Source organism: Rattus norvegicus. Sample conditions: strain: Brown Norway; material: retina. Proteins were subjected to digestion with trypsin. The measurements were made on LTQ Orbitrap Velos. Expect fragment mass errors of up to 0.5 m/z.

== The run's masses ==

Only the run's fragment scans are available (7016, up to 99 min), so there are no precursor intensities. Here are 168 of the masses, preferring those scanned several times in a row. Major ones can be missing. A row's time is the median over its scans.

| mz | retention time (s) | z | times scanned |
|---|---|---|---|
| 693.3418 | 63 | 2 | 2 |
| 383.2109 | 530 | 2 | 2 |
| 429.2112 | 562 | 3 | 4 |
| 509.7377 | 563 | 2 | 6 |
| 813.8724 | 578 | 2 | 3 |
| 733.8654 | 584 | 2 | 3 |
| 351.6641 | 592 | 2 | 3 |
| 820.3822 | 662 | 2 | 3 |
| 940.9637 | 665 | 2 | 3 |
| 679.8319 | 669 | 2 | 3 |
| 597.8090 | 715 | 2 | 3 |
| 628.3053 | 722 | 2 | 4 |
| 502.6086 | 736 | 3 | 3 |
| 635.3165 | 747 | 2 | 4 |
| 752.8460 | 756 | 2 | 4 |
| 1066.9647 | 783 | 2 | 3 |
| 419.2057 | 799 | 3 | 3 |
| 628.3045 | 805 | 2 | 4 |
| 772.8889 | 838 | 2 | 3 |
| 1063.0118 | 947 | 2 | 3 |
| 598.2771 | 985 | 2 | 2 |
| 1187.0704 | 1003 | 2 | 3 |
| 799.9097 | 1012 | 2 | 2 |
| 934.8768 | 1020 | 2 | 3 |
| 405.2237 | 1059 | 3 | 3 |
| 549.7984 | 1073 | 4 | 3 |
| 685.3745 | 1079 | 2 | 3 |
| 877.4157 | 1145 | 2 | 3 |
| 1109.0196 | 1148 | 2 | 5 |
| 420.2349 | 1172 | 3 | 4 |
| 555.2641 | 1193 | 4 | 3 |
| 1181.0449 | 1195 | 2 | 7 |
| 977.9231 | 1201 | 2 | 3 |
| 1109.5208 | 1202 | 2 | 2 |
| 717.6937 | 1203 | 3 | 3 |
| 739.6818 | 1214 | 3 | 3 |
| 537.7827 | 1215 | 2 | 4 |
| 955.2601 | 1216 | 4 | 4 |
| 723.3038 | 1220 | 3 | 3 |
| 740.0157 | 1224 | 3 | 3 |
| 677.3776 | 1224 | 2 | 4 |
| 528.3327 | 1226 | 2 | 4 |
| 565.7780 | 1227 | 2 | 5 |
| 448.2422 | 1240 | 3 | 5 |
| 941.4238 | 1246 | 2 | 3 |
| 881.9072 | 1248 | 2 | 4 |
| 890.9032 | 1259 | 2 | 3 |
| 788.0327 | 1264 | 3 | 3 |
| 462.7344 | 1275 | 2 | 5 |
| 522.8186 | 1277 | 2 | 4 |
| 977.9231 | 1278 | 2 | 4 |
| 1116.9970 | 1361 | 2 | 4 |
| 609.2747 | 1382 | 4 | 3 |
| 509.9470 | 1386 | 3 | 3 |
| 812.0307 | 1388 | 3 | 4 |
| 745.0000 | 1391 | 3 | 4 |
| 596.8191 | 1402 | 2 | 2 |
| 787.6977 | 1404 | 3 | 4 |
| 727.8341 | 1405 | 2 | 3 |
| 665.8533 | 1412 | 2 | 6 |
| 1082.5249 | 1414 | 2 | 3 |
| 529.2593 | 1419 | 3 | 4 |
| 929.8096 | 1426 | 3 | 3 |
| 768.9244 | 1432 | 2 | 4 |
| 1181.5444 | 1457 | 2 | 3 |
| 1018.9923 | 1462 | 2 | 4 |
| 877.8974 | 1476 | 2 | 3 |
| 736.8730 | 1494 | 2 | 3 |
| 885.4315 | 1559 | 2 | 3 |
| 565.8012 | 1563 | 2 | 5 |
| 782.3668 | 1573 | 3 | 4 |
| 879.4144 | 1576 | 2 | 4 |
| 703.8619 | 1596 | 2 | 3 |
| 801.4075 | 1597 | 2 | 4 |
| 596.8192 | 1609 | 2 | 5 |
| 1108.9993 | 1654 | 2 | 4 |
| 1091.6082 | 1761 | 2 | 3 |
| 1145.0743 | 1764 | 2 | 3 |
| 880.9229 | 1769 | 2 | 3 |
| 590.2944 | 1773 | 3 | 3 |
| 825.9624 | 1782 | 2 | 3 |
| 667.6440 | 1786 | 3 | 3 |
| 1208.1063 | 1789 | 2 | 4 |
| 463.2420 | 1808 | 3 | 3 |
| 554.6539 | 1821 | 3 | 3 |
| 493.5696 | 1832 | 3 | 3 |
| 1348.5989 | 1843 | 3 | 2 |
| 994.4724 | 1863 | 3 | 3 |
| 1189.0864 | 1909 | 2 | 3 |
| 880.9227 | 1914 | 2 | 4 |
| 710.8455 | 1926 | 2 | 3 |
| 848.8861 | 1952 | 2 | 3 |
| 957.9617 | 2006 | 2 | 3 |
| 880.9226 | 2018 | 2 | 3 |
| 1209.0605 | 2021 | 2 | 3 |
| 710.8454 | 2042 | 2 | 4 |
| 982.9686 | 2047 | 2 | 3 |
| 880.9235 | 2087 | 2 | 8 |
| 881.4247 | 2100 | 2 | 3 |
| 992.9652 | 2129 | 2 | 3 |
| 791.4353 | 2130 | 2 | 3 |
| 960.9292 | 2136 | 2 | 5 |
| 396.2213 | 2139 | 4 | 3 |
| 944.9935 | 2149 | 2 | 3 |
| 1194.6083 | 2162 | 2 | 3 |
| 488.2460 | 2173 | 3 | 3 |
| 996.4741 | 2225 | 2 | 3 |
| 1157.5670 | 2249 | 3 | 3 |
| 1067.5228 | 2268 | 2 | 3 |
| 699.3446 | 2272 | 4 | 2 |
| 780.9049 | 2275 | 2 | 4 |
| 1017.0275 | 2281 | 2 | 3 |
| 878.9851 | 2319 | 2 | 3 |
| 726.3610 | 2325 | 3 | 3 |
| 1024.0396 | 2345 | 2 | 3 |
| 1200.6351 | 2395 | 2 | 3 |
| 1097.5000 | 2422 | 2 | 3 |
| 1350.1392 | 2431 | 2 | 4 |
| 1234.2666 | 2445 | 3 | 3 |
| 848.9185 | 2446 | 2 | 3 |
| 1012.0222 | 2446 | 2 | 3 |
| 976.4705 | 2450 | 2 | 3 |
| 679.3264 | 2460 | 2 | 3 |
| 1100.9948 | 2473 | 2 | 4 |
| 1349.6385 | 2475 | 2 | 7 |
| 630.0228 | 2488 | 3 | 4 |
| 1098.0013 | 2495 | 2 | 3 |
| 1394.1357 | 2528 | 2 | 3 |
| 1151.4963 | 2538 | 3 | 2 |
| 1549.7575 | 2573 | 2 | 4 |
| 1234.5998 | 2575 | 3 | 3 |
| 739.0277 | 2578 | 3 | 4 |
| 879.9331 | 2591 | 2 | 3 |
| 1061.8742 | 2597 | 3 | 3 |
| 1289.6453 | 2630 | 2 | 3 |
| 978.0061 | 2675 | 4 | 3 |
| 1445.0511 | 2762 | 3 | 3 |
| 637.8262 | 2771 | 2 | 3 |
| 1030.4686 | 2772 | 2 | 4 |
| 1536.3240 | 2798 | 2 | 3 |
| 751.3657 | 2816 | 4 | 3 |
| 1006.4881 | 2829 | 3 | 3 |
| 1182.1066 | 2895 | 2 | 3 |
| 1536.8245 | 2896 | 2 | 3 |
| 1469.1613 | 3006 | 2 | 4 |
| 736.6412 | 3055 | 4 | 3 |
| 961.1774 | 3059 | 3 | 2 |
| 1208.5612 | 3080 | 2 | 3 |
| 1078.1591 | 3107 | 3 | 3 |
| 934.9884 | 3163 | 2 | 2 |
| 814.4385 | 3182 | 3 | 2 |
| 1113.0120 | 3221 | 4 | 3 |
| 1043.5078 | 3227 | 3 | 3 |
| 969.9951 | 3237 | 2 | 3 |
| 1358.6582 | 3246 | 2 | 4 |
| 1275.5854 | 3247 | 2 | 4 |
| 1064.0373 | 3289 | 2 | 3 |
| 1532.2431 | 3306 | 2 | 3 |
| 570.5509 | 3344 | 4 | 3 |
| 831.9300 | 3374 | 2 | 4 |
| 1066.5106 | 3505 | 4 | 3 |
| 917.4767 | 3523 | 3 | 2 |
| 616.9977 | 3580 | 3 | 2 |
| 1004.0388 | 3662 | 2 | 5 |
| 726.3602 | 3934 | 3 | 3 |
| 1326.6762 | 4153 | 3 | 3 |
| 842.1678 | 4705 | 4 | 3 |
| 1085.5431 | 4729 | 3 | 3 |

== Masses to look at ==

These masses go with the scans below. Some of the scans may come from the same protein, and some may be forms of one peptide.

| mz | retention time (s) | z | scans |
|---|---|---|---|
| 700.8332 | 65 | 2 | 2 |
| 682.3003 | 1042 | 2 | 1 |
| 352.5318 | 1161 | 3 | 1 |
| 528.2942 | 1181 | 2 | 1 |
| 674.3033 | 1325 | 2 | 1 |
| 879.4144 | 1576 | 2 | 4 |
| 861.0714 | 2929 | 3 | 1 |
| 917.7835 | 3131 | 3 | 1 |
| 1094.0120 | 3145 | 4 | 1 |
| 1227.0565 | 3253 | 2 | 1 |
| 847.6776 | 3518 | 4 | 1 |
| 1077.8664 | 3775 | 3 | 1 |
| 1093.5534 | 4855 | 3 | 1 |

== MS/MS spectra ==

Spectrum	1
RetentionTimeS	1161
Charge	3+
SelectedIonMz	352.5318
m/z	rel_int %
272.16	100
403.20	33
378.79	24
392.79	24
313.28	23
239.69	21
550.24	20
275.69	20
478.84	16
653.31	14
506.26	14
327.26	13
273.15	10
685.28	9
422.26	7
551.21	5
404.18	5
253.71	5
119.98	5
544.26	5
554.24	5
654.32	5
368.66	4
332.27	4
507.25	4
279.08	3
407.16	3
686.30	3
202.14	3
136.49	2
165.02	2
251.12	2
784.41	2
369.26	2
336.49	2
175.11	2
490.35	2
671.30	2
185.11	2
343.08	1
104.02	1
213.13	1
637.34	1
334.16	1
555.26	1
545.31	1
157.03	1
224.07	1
Peaks accounted for: 272.16 is y2 +PR, 136.49 is y2++, 403.20 is y3 +M, 202.14 is y3++, 550.24 is y4 +F, 275.69 is y4++, 422.26 is y7++ +HGV, 478.84 is y8++ +I, 407.16 is b4, 506.26 is b5 +V, 253.71 is b5++, 653.31 is b6 +F, 327.26 is b6++, 784.41 is b7 +M, 392.79 is b7++, 332.27 is b3-H2O, 119.98 is F immonium, 404.18 is y3 13C, 507.25 is b5 13C, 551.21 is y4 13C, 654.32 is b6 13C
Possible sequences:
* VIHGVFMPR, probability 0.99
From: Lengsin (Lgsn, Q7TT51)

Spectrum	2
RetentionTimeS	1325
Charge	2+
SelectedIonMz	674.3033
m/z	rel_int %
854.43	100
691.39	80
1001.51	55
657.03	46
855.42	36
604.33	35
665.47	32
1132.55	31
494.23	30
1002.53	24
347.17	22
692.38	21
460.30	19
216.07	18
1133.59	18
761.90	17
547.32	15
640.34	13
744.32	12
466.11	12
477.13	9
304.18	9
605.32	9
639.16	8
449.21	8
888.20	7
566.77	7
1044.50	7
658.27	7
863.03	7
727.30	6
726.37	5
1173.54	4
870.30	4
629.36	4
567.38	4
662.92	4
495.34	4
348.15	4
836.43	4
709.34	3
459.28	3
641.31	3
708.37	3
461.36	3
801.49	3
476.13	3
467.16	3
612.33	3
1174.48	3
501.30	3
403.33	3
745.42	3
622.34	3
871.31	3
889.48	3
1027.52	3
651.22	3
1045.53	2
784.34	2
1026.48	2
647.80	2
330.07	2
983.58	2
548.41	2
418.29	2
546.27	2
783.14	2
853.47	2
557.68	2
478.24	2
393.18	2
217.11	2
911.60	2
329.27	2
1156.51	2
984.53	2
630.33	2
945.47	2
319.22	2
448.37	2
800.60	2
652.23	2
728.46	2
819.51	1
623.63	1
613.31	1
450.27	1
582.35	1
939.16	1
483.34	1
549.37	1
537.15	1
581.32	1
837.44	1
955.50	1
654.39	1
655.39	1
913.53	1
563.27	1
Peaks accounted for: 304.18 is y2 +ER, 403.33 is y3 +V, 460.30 is y4 +G, 547.32 is y5 +S, 604.33 is y6 +G, 691.39 is y7 +S, 854.43 is y8 +Y, 1001.51 is y9 +F, 501.30 is y9++, 1132.55 is y10 +M, 566.77 is y10++, 216.07 is b2 +TN, 347.17 is b3 +M, 494.23 is b4 +F, 744.32 is b6 +YS, 801.49 is b7 +G, 1044.50 is b10 +SGV, 1173.54 is b11 +E, 836.43 is y8-H2O, 983.58 is y9-H2O, 330.07 is b3-NH3, 476.13 is b4-H2O, 477.13 is b4-NH3, 639.16 is b5-H2O, 640.34 is b5-NH3, 726.37 is b6-H2O, 727.30 is b6-NH3, 784.34 is b7-NH3, 870.30 is b8-H2O, 1026.48 is b10-H2O, 1027.52 is b10-NH3, 466.11 is a4, 629.36 is a5, 665.47 is precursor-H2O++, 461.36 is y4 13C, 478.24 is b4-NH3 13C, 495.34 is b4 13C, 548.41 is y5 13C, 605.32 is y6 13C, 641.31 is b5-NH3 13C, 692.38 is y7 13C, 728.46 is b6-NH3 13C, 745.42 is b6 13C, 855.42 is y8 13C, 1002.53 is y9 13C, 1045.53 is b10 13C, 1133.59 is y10 13C, 1174.48 is b11 13C
Possible sequences:
* TNMFYSGSGVER, probability 0.99
From: Lengsin (Lgsn, Q7TT51)

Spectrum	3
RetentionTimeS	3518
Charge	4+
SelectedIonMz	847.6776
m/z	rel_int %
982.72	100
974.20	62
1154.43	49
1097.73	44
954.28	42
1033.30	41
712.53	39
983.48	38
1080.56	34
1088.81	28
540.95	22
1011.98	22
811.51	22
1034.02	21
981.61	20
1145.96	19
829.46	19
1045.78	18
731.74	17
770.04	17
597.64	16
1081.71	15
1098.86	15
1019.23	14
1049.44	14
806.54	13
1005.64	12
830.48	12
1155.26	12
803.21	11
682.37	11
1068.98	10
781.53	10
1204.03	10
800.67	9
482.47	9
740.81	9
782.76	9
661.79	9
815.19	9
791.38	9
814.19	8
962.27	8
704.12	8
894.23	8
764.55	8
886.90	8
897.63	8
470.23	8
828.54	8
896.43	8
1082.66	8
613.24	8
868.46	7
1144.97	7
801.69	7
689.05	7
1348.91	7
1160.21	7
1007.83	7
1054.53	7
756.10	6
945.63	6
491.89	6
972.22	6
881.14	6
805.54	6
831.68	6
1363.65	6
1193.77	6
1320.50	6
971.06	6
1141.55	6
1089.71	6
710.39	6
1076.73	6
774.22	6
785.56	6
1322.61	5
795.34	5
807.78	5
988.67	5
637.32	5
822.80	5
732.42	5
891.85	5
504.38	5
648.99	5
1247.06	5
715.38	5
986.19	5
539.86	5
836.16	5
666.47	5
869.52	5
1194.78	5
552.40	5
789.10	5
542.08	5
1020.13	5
Peaks accounted for: 800.67 is y15++, 954.28 is y17++ +FC[Carbamidomethyl], 982.72 is y18++ +G, 1033.30 is y19++ +T, 1097.73 is y20++ +E, 1154.43 is y21++ +I, 770.04 is y21+++, 1204.03 is y22++ +V, 710.39 is b5, 781.53 is b6 +A, 868.46 is b7 +S, 981.61 is b8 +L, 540.95 is b9++ +V, 1193.77 is b10 +I, 597.64 is b10++, 712.53 is b12++ +ET, 1348.91 is b24++, 869.52 is b7 13C, 1194.78 is b10 13C
Possible sequences:
* RYNYIASLVIETGFC[Carbamidomethyl]NSGILSHSIWDVSGK selected as M+1, probability 0.85
From: Lengsin (Lgsn, Q7TT51)

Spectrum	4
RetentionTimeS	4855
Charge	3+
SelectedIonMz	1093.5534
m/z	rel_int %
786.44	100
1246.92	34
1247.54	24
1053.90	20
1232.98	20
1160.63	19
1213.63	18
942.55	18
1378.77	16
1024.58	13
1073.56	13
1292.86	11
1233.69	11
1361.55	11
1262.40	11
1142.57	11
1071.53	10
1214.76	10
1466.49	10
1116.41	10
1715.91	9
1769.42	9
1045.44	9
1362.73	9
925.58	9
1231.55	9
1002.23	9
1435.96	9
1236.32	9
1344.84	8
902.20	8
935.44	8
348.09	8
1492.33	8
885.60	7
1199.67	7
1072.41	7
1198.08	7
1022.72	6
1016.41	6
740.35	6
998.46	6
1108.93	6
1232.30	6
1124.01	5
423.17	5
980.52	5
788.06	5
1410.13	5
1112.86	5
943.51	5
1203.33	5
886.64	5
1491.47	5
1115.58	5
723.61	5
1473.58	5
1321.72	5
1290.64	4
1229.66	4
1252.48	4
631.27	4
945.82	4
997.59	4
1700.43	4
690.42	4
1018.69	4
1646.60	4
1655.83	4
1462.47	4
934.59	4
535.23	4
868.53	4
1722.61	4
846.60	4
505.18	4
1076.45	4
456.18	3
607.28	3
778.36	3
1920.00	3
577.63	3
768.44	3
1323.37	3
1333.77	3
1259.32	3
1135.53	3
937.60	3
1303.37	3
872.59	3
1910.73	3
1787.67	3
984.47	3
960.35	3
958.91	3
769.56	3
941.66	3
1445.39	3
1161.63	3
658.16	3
Peaks accounted for: 786.44 is y7, 942.55 is y9 +GV, 1362.73 is y12 +C[Carbamidomethyl]IF, 1024.58 is y17++, 1333.77 is y23++, 1073.56 is b10, 1160.63 is b11 +S, 1231.55 is b12 +A, 1378.77 is b13 +F, 1246.92 is b22++, 1466.49 is b26++, 768.44 is y7-H2O, 868.53 is y8-NH3, 925.58 is y9-NH3, 1071.53 is y10-H2O, 1142.57 is b11-H2O, 1213.63 is b12-H2O, 1072.41 is y10-H2O 13C, 1161.63 is b11 13C, 1214.76 is b12-H2O 13C
Possible sequences:
* QLQDAGFSLLSAFIYDFC[Carbamidomethyl]IFGVPEVINSK, probability 0.90
From: Lengsin (Lgsn, Q7TT51)

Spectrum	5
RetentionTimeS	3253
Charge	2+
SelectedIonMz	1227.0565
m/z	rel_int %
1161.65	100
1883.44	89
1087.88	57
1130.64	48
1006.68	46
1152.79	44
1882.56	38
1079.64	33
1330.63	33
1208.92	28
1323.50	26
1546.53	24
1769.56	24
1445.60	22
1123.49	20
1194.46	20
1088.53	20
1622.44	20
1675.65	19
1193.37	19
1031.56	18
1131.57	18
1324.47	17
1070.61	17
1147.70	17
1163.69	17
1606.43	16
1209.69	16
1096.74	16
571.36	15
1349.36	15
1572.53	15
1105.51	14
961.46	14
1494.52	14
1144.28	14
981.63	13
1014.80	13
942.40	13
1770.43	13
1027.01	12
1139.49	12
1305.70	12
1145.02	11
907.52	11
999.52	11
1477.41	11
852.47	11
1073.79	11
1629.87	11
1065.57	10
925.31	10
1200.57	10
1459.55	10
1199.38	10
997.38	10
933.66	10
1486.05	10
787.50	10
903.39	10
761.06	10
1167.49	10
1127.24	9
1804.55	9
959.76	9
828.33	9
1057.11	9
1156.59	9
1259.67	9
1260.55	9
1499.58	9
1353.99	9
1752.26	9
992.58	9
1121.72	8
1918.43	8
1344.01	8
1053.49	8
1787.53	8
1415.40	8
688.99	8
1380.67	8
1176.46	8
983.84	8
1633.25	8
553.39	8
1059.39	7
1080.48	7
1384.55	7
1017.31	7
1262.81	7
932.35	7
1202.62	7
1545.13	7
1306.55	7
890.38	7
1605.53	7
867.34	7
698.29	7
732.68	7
Peaks accounted for: 571.36 is y4, 1130.64 is y9, 1259.67 is y10 +E, 1330.63 is y11 +A, 1445.60 is y12 +D, 1546.53 is y13 +T, 1675.65 is y14 +E, 1804.55 is y15 +E, 907.52 is b7, 1123.49 is b9 +TD, 1194.46 is b10 +A, 1323.50 is b11 +E, 1380.67 is b12 +G, 1494.52 is b13 +N, 1622.44 is b14 +K, 1769.56 is b15 +F, 1882.56 is b16 +L, 1006.68 is b17++ +E, 1087.88 is b18++ +Y, 1161.65 is b19++ +F, 890.38 is b7-NH3, 1176.46 is b10-H2O, 1477.41 is b13-NH3, 1605.53 is b14-NH3, 1131.57 is y9 13C, 1260.55 is y10 13C, 1324.47 is b11 13C, 1770.43 is b15 13C
Possible sequences:
* YELENEETDAEGNKFLEYFI, probability 0.99
From: Lengsin (Lgsn, Q7TT51)

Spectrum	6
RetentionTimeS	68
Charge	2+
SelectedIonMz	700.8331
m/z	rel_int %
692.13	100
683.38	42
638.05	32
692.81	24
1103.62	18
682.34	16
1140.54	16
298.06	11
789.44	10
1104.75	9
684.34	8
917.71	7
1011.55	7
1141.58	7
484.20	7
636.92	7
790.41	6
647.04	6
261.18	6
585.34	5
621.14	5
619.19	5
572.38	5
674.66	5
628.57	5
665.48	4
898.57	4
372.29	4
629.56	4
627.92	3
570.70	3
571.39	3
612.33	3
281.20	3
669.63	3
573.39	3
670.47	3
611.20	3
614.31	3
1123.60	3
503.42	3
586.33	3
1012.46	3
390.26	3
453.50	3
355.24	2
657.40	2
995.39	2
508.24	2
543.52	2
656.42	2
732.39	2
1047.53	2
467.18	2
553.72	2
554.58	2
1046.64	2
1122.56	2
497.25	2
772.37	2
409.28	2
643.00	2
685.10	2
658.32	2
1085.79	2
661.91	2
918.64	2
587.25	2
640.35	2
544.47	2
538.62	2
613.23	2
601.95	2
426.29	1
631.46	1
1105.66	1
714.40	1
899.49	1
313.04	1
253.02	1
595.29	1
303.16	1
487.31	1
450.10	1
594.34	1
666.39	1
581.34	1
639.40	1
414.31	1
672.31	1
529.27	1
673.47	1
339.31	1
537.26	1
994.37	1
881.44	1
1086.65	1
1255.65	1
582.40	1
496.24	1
Peaks accounted for: 261.18 is y2 +NK, 390.26 is y3 +E, 503.42 is y4 +I, 732.39 is y6 +TQ, 789.44 is y7 +G, 1103.62 is y10 +GEK, 298.06 is b2 +C[Carbamidomethyl]H, 355.24 is b3 +G, 484.20 is b4 +E, 612.33 is b5 +K, 1011.55 is b9, 1140.54 is b10 +E, 372.29 is y3-H2O, 614.31 is y5-NH3, 1123.60 is b10-NH3, 692.13 is precursor-H2O++, 692.81 is precursor-NH3++, 613.23 is b5 13C, 790.41 is y7 13C, 1012.46 is b9 13C, 1104.75 is y10 13C, 1141.58 is b10 13C
Possible sequences:
* C[Carbamidomethyl]HGEKGTQIENK, probability 0.99
From: Lengsin (Lgsn, Q7TT51)

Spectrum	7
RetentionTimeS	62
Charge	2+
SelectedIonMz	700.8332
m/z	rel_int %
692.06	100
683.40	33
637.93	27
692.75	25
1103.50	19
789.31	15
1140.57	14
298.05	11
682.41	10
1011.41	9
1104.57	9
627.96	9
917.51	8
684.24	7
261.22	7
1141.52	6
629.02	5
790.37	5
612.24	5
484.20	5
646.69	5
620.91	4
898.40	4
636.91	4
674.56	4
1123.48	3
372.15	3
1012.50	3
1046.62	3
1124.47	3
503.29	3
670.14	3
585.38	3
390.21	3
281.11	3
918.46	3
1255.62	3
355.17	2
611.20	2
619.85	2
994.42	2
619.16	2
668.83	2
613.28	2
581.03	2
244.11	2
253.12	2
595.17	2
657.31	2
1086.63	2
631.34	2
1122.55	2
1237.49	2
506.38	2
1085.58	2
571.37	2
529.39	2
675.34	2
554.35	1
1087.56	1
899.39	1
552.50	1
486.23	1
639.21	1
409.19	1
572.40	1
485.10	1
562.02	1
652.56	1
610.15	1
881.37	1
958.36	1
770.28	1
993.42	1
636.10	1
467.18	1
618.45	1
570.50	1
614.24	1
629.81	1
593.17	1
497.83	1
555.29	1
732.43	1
Same precursor as scan 6 and at about the same time. The peaks in common include that scan's b5, b9, b10, y2, y3, y4, y7 and y10.
Peaks accounted for: 261.22 is y2 +NK, 390.21 is y3 +E, 503.29 is y4 +I, 789.31 is y7 +GTQ, 917.51 is y8 +K, 1046.62 is y9 +E, 1103.50 is y10 +G, 620.91 is y11++ +H, 298.05 is b2 +C[Carbamidomethyl]H, 355.17 is b3 +G, 484.20 is b4 +E, 612.24 is b5 +K, 898.40 is b8 +GTQ, 1011.41 is b9 +I, 1140.57 is b10 +E, 627.96 is b11++ +N, 372.15 is y3-H2O, 281.11 is b2-NH3, 994.42 is b9-NH3, 1123.48 is b10-NH3, 692.06 is precursor-H2O++, 692.75 is precursor-NH3++, 485.10 is b4 13C, 790.37 is y7 13C, 899.39 is b8 13C, 918.46 is y8 13C, 1012.50 is b9 13C, 1104.57 is y10 13C, 1124.47 is b10-NH3 13C, 1141.52 is b10 13C
Possible sequences:
* C[Carbamidomethyl]HGEKGTQIENK, probability 0.99
From: Lengsin (Lgsn, Q7TT51)

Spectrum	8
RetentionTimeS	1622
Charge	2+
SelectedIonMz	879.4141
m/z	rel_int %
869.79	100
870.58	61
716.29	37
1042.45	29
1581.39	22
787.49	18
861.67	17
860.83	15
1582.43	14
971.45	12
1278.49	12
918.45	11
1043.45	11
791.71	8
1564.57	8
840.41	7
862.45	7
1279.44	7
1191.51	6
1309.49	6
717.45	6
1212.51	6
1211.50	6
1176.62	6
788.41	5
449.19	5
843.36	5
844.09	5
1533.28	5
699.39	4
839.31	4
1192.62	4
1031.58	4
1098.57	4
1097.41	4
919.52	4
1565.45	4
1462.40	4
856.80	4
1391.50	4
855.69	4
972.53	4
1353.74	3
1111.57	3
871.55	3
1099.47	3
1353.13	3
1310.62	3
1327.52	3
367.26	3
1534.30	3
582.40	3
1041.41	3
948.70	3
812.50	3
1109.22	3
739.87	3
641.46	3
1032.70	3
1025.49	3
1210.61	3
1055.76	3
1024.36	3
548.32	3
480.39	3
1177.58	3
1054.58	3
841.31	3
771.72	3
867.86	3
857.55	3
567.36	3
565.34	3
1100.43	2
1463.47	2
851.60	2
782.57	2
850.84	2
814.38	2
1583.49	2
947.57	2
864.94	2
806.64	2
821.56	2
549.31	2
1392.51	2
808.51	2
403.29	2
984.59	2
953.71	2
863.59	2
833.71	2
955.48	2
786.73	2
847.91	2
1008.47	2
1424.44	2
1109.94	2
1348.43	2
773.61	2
Peaks accounted for: 449.19 is y3 +NC[Carbamidomethyl]R, 548.32 is y4 +V, 716.29 is y6 +PA, 787.49 is y7 +A, 918.45 is y8 +M, 1031.58 is y9 +L, 1191.51 is y10 +C[Carbamidomethyl], 1278.49 is y11 +S, 367.26 is b4, 567.36 is b6 +LS, 840.41 is b8 +C[Carbamidomethyl]L, 971.45 is b9 +M, 1042.45 is b10 +A, 1210.61 is b12 +PA, 1024.36 is b10-H2O, 717.45 is y6 13C, 788.41 is y7 13C, 841.31 is b8 13C, 919.52 is y8 13C, 972.53 is b9 13C, 1032.70 is y9 13C, 1043.45 is b10 13C, 1279.44 is y11 13C
Possible sequences:
* HSAALSC[Carbamidomethyl]LMAPAVNC[Carbamidomethyl]R, probability 0.99
From: Lengsin (Lgsn, Q7TT51)

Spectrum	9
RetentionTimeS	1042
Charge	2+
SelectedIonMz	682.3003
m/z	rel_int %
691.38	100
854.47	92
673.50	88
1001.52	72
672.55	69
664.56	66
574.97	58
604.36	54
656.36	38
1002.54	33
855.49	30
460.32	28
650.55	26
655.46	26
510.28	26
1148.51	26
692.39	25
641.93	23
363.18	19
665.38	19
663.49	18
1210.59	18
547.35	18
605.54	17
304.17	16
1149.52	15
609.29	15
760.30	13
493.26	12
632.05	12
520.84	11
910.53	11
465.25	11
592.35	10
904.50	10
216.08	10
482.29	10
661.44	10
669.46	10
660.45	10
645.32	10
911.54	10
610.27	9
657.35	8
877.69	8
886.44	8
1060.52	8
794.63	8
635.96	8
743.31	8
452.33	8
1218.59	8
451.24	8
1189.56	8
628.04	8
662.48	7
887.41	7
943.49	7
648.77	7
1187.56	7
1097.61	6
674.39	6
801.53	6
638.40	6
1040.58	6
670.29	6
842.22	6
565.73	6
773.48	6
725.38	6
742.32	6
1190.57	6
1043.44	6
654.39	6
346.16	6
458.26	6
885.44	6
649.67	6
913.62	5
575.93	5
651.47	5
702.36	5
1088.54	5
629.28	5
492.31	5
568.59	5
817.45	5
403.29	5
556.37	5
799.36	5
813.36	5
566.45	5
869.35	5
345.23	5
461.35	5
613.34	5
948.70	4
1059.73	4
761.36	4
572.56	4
Compared with scan 2, this peptide measures about 15.99 Da heavier. Shared peaks include scan 2's y2, y3, y4, y5, y6, y7, y8 and y9. Shifted by that mass: that scan's b3 to 363.18, b4 to 510.28, b6 to 760.30, b7 to 817.45, b10 to 1060.52.
Peaks accounted for: 304.17 is y2 +ER, 403.29 is y3 +V, 460.32 is y4 +G, 547.35 is y5 +S, 604.36 is y6 +G, 691.38 is y7 +S, 854.47 is y8 +Y, 1001.52 is y9 +F, 1148.51 is y10 +M[Oxidation], 574.97 is y10++, 632.05 is y11++ +N, 216.08 is b2 +TN, 363.18 is b3 +M[Oxidation], 510.28 is b4 +F, 760.30 is b6 +YS, 817.45 is b7 +G, 904.50 is b8 +S, 1060.52 is b10 +GV, 1189.56 is b11 +E, 345.23 is b3-H2O, 346.16 is b3-NH3, 493.26 is b4-NH3, 656.36 is b5-NH3, 742.32 is b6-H2O, 743.31 is b6-NH3, 799.36 is b7-H2O, 886.44 is b8-H2O, 943.49 is b9-H2O, 1043.44 is b10-NH3, 482.29 is a4, 645.32 is a5, 673.50 is precursor-H2O++, 461.35 is y4 13C, 605.54 is y6 13C, 657.35 is b5-NH3 13C, 692.39 is y7 13C, 761.36 is b6 13C, 855.49 is y8 13C, 1002.54 is y9 13C, 1149.52 is y10 13C, 1190.57 is b11 13C
Possible sequences:
* TNM[Oxidation]FYSGSGVER, probability 0.99
From: Lengsin (Lgsn, Q7TT51)

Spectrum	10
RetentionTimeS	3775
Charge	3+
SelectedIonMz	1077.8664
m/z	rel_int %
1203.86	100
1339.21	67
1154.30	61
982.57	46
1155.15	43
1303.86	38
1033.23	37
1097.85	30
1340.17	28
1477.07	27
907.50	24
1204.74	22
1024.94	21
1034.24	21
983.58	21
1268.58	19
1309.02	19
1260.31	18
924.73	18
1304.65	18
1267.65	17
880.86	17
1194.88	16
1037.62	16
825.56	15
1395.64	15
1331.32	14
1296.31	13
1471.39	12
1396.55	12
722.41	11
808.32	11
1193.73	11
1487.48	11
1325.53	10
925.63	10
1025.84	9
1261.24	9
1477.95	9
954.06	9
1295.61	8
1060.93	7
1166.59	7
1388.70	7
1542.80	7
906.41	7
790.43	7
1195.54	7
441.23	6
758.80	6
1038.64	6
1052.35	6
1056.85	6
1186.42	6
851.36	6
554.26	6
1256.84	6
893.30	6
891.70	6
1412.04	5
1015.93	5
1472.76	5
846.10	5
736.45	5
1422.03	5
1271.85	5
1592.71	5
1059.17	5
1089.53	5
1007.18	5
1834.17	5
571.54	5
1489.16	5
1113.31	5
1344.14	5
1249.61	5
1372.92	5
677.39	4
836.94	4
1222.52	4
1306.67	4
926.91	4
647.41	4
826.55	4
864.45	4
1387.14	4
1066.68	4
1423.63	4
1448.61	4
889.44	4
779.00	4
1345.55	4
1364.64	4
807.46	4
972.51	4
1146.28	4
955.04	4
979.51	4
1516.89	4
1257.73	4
Peaks accounted for: 891.70 is y8, 880.86 is y16++, 954.06 is y17++ +F, 982.57 is y18++ +G, 1033.23 is y19++ +T, 1097.85 is y20++ +E, 1154.30 is y21++ +I, 1203.86 is y22++ +V, 1260.31 is y23++ +L, 1303.86 is y24++ +S, 1339.21 is y25++ +A, 1395.64 is y26++ +I, 441.23 is b3 +YNY, 554.26 is b4 +I, 825.56 is b7 +ASL, 924.73 is b8 +V, 1037.62 is b9 +I, 1166.59 is b10 +E, 1267.65 is b11 +T, 1542.80 is b28++, 1194.88 is y22-H2O++, 907.50 is b8-NH3, 1306.67 is b12-H2O, 826.55 is b7 13C, 925.63 is b8 13C, 1038.64 is b9 13C
Possible sequences:
* YNYIASLVIETGFC[Carbamidomethyl]NSGILSHSIWDVSGK selected as M+1, probability 0.99
From: Lengsin (Lgsn, Q7TT51)

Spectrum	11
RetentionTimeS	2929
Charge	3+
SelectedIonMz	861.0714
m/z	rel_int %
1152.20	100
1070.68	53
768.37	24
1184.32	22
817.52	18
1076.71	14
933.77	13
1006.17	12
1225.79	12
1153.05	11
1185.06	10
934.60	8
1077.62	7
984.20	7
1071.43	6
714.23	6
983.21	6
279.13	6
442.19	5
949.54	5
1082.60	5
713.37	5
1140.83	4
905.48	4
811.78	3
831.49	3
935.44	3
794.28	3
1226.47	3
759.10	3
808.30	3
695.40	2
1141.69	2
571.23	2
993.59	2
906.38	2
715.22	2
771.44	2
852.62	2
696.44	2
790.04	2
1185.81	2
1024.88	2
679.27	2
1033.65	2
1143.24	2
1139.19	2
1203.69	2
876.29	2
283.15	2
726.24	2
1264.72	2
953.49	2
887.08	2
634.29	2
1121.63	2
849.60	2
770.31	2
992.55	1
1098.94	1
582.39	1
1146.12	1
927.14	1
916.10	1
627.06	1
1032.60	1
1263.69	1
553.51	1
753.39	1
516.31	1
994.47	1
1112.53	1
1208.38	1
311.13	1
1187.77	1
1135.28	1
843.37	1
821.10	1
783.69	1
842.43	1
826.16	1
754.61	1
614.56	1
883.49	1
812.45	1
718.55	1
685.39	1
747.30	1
Against scan 5, this peptide measures about 128.09 Da heavier. Shared peaks include scan 5's y4. Moved by the same mass, divided by the ion's charge: that scan's b17++ to 1070.68 (b18++ here), b18++ to 1152.20 (b19++ here), b19++ to 1225.79 (b20++ here).
Peaks accounted for: 279.13 is y2 +FI, 442.19 is y3 +Y, 571.23 is y4 +E, 831.49 is y6 +FL, 949.54 is b16++, 1006.17 is b17++ +L, 1070.68 is b18++ +E, 1152.20 is b19++ +Y, 768.37 is b19+++, 1225.79 is b20++ +F, 817.52 is b20+++
Possible sequences:
* KYELENEETDAEGNKFLEYFI, probability 0.99
From: Lengsin (Lgsn, Q7TT51)

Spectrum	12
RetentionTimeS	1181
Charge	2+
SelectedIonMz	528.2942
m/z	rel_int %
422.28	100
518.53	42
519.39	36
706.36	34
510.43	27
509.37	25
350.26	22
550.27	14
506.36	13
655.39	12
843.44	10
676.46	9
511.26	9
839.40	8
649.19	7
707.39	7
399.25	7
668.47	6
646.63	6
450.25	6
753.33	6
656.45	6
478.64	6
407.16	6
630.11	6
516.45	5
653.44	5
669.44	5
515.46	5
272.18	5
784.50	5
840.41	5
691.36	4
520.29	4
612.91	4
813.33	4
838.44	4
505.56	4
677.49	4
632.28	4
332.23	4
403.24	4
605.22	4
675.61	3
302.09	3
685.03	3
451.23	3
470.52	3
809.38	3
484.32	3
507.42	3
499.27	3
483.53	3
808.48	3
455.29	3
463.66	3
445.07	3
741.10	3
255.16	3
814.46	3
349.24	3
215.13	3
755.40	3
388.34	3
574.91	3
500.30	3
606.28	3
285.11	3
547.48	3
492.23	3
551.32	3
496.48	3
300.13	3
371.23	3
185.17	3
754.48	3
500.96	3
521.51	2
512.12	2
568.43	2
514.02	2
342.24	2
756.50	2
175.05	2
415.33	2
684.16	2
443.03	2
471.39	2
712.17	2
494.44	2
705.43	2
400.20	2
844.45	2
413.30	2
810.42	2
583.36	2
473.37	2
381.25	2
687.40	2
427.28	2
The same neutral mass as scan 1, in a different charge state and at about the same time. Recurring here: scan 1's b4, b5, b6, b7, y2, y3, y4 and y7++.
Peaks accounted for: 175.05 is y1 +R, 272.18 is y2 +P, 403.24 is y3 +M, 550.27 is y4 +F, 706.36 is y6 +GV, 843.44 is y7 +H, 422.28 is y7++, 350.26 is b3 +VIH, 407.16 is b4 +G, 506.36 is b5 +V, 653.44 is b6 +F, 784.50 is b7 +M, 255.16 is y2-NH3, 332.23 is b3-H2O, 185.17 is a2, 507.42 is b5 13C, 551.32 is y4 13C, 707.39 is y6 13C, 844.45 is y7 13C
Possible sequences:
* VIHGVFMPR, probability 0.99
From: Lengsin (Lgsn, Q7TT51)

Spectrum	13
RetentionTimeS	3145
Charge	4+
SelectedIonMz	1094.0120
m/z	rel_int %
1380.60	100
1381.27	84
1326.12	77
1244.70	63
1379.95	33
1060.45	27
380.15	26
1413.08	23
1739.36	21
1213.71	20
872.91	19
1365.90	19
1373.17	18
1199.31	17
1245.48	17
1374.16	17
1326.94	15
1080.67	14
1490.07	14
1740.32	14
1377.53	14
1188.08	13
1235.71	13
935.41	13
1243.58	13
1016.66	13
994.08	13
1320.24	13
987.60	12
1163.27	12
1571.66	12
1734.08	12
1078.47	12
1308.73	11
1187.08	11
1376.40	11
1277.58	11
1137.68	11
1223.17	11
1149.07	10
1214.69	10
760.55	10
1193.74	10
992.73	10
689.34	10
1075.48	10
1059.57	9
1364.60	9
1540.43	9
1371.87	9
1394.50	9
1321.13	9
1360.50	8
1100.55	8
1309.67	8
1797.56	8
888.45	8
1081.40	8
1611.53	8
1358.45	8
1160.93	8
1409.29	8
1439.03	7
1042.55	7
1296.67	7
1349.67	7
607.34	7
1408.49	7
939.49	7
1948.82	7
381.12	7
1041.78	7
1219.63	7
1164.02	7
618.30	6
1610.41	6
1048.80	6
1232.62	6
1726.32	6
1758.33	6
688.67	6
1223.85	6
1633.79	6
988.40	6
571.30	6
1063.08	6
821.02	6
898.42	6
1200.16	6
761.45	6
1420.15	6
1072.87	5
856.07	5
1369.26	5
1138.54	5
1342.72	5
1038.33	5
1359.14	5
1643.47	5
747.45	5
Peaks accounted for: 618.30 is y5, 689.34 is y6 +A, 760.55 is y7 +A, 888.45 is y8 +K, 1219.63 is y11 +ESD, 821.02 is y14++ +C[Carbamidomethyl]C[Carbamidomethyl]T, 935.41 is y16++ +TQ, 1041.78 is y18++ +VL, 1163.27 is y20++ +NE, 1244.70 is y21++ +Y, 1308.73 is y22++ +K, 872.91 is y22+++, 1373.17 is y23++ +E, 1490.07 is y25++ +YA, 994.08 is y25+++, 1571.66 is y26++ +Y, 1326.12 is y33+++, 1380.60 is y34+++ +Y, 1394.50 is b11, 1377.53 is b34+++, 1235.71 is y21-H2O++, 380.15 is b3-H2O, 1100.55 is b9-H2O, 1213.71 is b10-H2O, 1137.68 is b18-H2O++, 1187.08 is b19-H2O++, 1243.58 is b20-H2O++, 381.12 is b3-H2O 13C, 761.45 is y7 13C, 1214.69 is b10-H2O 13C
Possible sequences:
* HPYFYAPELLYYAEKYNEVLTQC[Carbamidomethyl]C[Carbamidomethyl]TESDKAAC[Carbamidomethyl]LTPK, probability 0.99
From: Albumin (Alb, P02770)

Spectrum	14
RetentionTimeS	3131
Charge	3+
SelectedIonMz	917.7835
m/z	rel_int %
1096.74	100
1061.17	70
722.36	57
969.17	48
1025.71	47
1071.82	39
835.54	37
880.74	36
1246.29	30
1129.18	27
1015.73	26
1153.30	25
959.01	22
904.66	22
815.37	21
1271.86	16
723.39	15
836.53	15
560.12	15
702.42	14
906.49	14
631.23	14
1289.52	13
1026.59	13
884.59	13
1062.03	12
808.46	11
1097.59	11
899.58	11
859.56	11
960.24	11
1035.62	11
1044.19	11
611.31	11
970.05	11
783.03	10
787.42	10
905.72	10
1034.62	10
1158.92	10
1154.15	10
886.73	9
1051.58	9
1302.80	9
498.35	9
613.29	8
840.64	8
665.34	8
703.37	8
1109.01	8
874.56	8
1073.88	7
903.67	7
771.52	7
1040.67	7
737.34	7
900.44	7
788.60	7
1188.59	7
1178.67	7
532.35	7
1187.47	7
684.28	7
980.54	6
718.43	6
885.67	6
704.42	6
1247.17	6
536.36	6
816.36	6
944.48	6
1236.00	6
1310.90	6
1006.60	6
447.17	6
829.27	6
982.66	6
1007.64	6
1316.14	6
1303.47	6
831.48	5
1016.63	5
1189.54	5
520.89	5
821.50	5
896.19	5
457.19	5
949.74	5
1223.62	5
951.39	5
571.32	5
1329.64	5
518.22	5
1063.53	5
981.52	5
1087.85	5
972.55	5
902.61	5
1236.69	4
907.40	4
Peaks accounted for: 536.36 is y4, 665.34 is y5 +E, 722.36 is y6 +G, 835.54 is y7 +L, 906.49 is y8 +A, 1034.62 is y9 +Q, 718.43 is y12++ +C[Carbamidomethyl]LK, 783.03 is y13++ +E, 904.66 is y15++ +QD, 969.17 is y16++ +E, 1025.71 is y17++ +L, 1061.17 is y18++ +A, 1096.74 is y19++ +A, 1153.30 is y20++ +L, 1188.59 is y21++ +A, 1246.29 is y22++ +D, 447.17 is b4, 560.12 is b5 +L, 631.23 is b6 +A, 702.42 is b7 +A, 815.37 is b8 +L, 944.48 is b9 +E, 1187.47 is b11 +QD, 859.56 is b15++, 959.01 is b17++ +QA, 1015.73 is b18++ +L, 1044.19 is b19++ +G, 1158.92 is b21++ +ET, 613.29 is b6-H2O, 703.37 is b7 13C, 723.39 is y6 13C, 816.36 is b8 13C, 836.53 is y7 13C, 907.40 is y8 13C
Possible sequences:
* MEDALAALEQDEC[Carbamidomethyl]LKQALGETFIR, probability 0.99
From: Lengsin (Lgsn, Q7TT51)

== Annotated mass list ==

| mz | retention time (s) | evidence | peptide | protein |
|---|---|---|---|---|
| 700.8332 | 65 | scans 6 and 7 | C[Carbamidomethyl]HGEKGTQIENK | Lgsn |
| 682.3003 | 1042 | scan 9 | TNM[Oxidation]FYSGSGVER | Lgsn |
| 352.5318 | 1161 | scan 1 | VIHGVFMPR | Lgsn |
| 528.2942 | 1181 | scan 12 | VIHGVFMPR | Lgsn |
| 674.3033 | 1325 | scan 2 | TNMFYSGSGVER | Lgsn |
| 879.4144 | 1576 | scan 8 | HSAALSC[Carbamidomethyl]LMAPAVNC[Carbamidomethyl]R | Lgsn |
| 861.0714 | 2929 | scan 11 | KYELENEETDAEGNKFLEYFI | Lgsn |
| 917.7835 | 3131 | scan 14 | MEDALAALEQDEC[Carbamidomethyl]LKQALGETFIR | Lgsn |
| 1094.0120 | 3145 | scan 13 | HPYFYAPELLYYAEKYNEVLTQC[Carbamidomethyl]C[Carbamidomethyl]TESDKAAC[Carbamidomethyl]LTPK | Alb |
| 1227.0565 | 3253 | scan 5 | YELENEETDAEGNKFLEYFI | Lgsn |
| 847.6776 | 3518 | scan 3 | RYNYIASLVIETGFC[Carbamidomethyl]NSGILSHSIWDVSGK selected as M+1 | Lgsn |
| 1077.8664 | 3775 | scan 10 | YNYIASLVIETGFC[Carbamidomethyl]NSGILSHSIWDVSGK selected as M+1 | Lgsn |
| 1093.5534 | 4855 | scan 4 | QLQDAGFSLLSAFIYDFC[Carbamidomethyl]IFGVPEVINSK | Lgsn |

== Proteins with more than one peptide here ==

- Scans 1, 2, 3, 4, 5, 6, 7, 8, 9, 10, 11, 12 and 14: 10 peptides of Lengsin (Lgsn, Q7TT51). These scans cover residues 165-173, 246-274, 347-388, 403-418, 449-460, 511-534 and 541-561 of its 561 residues.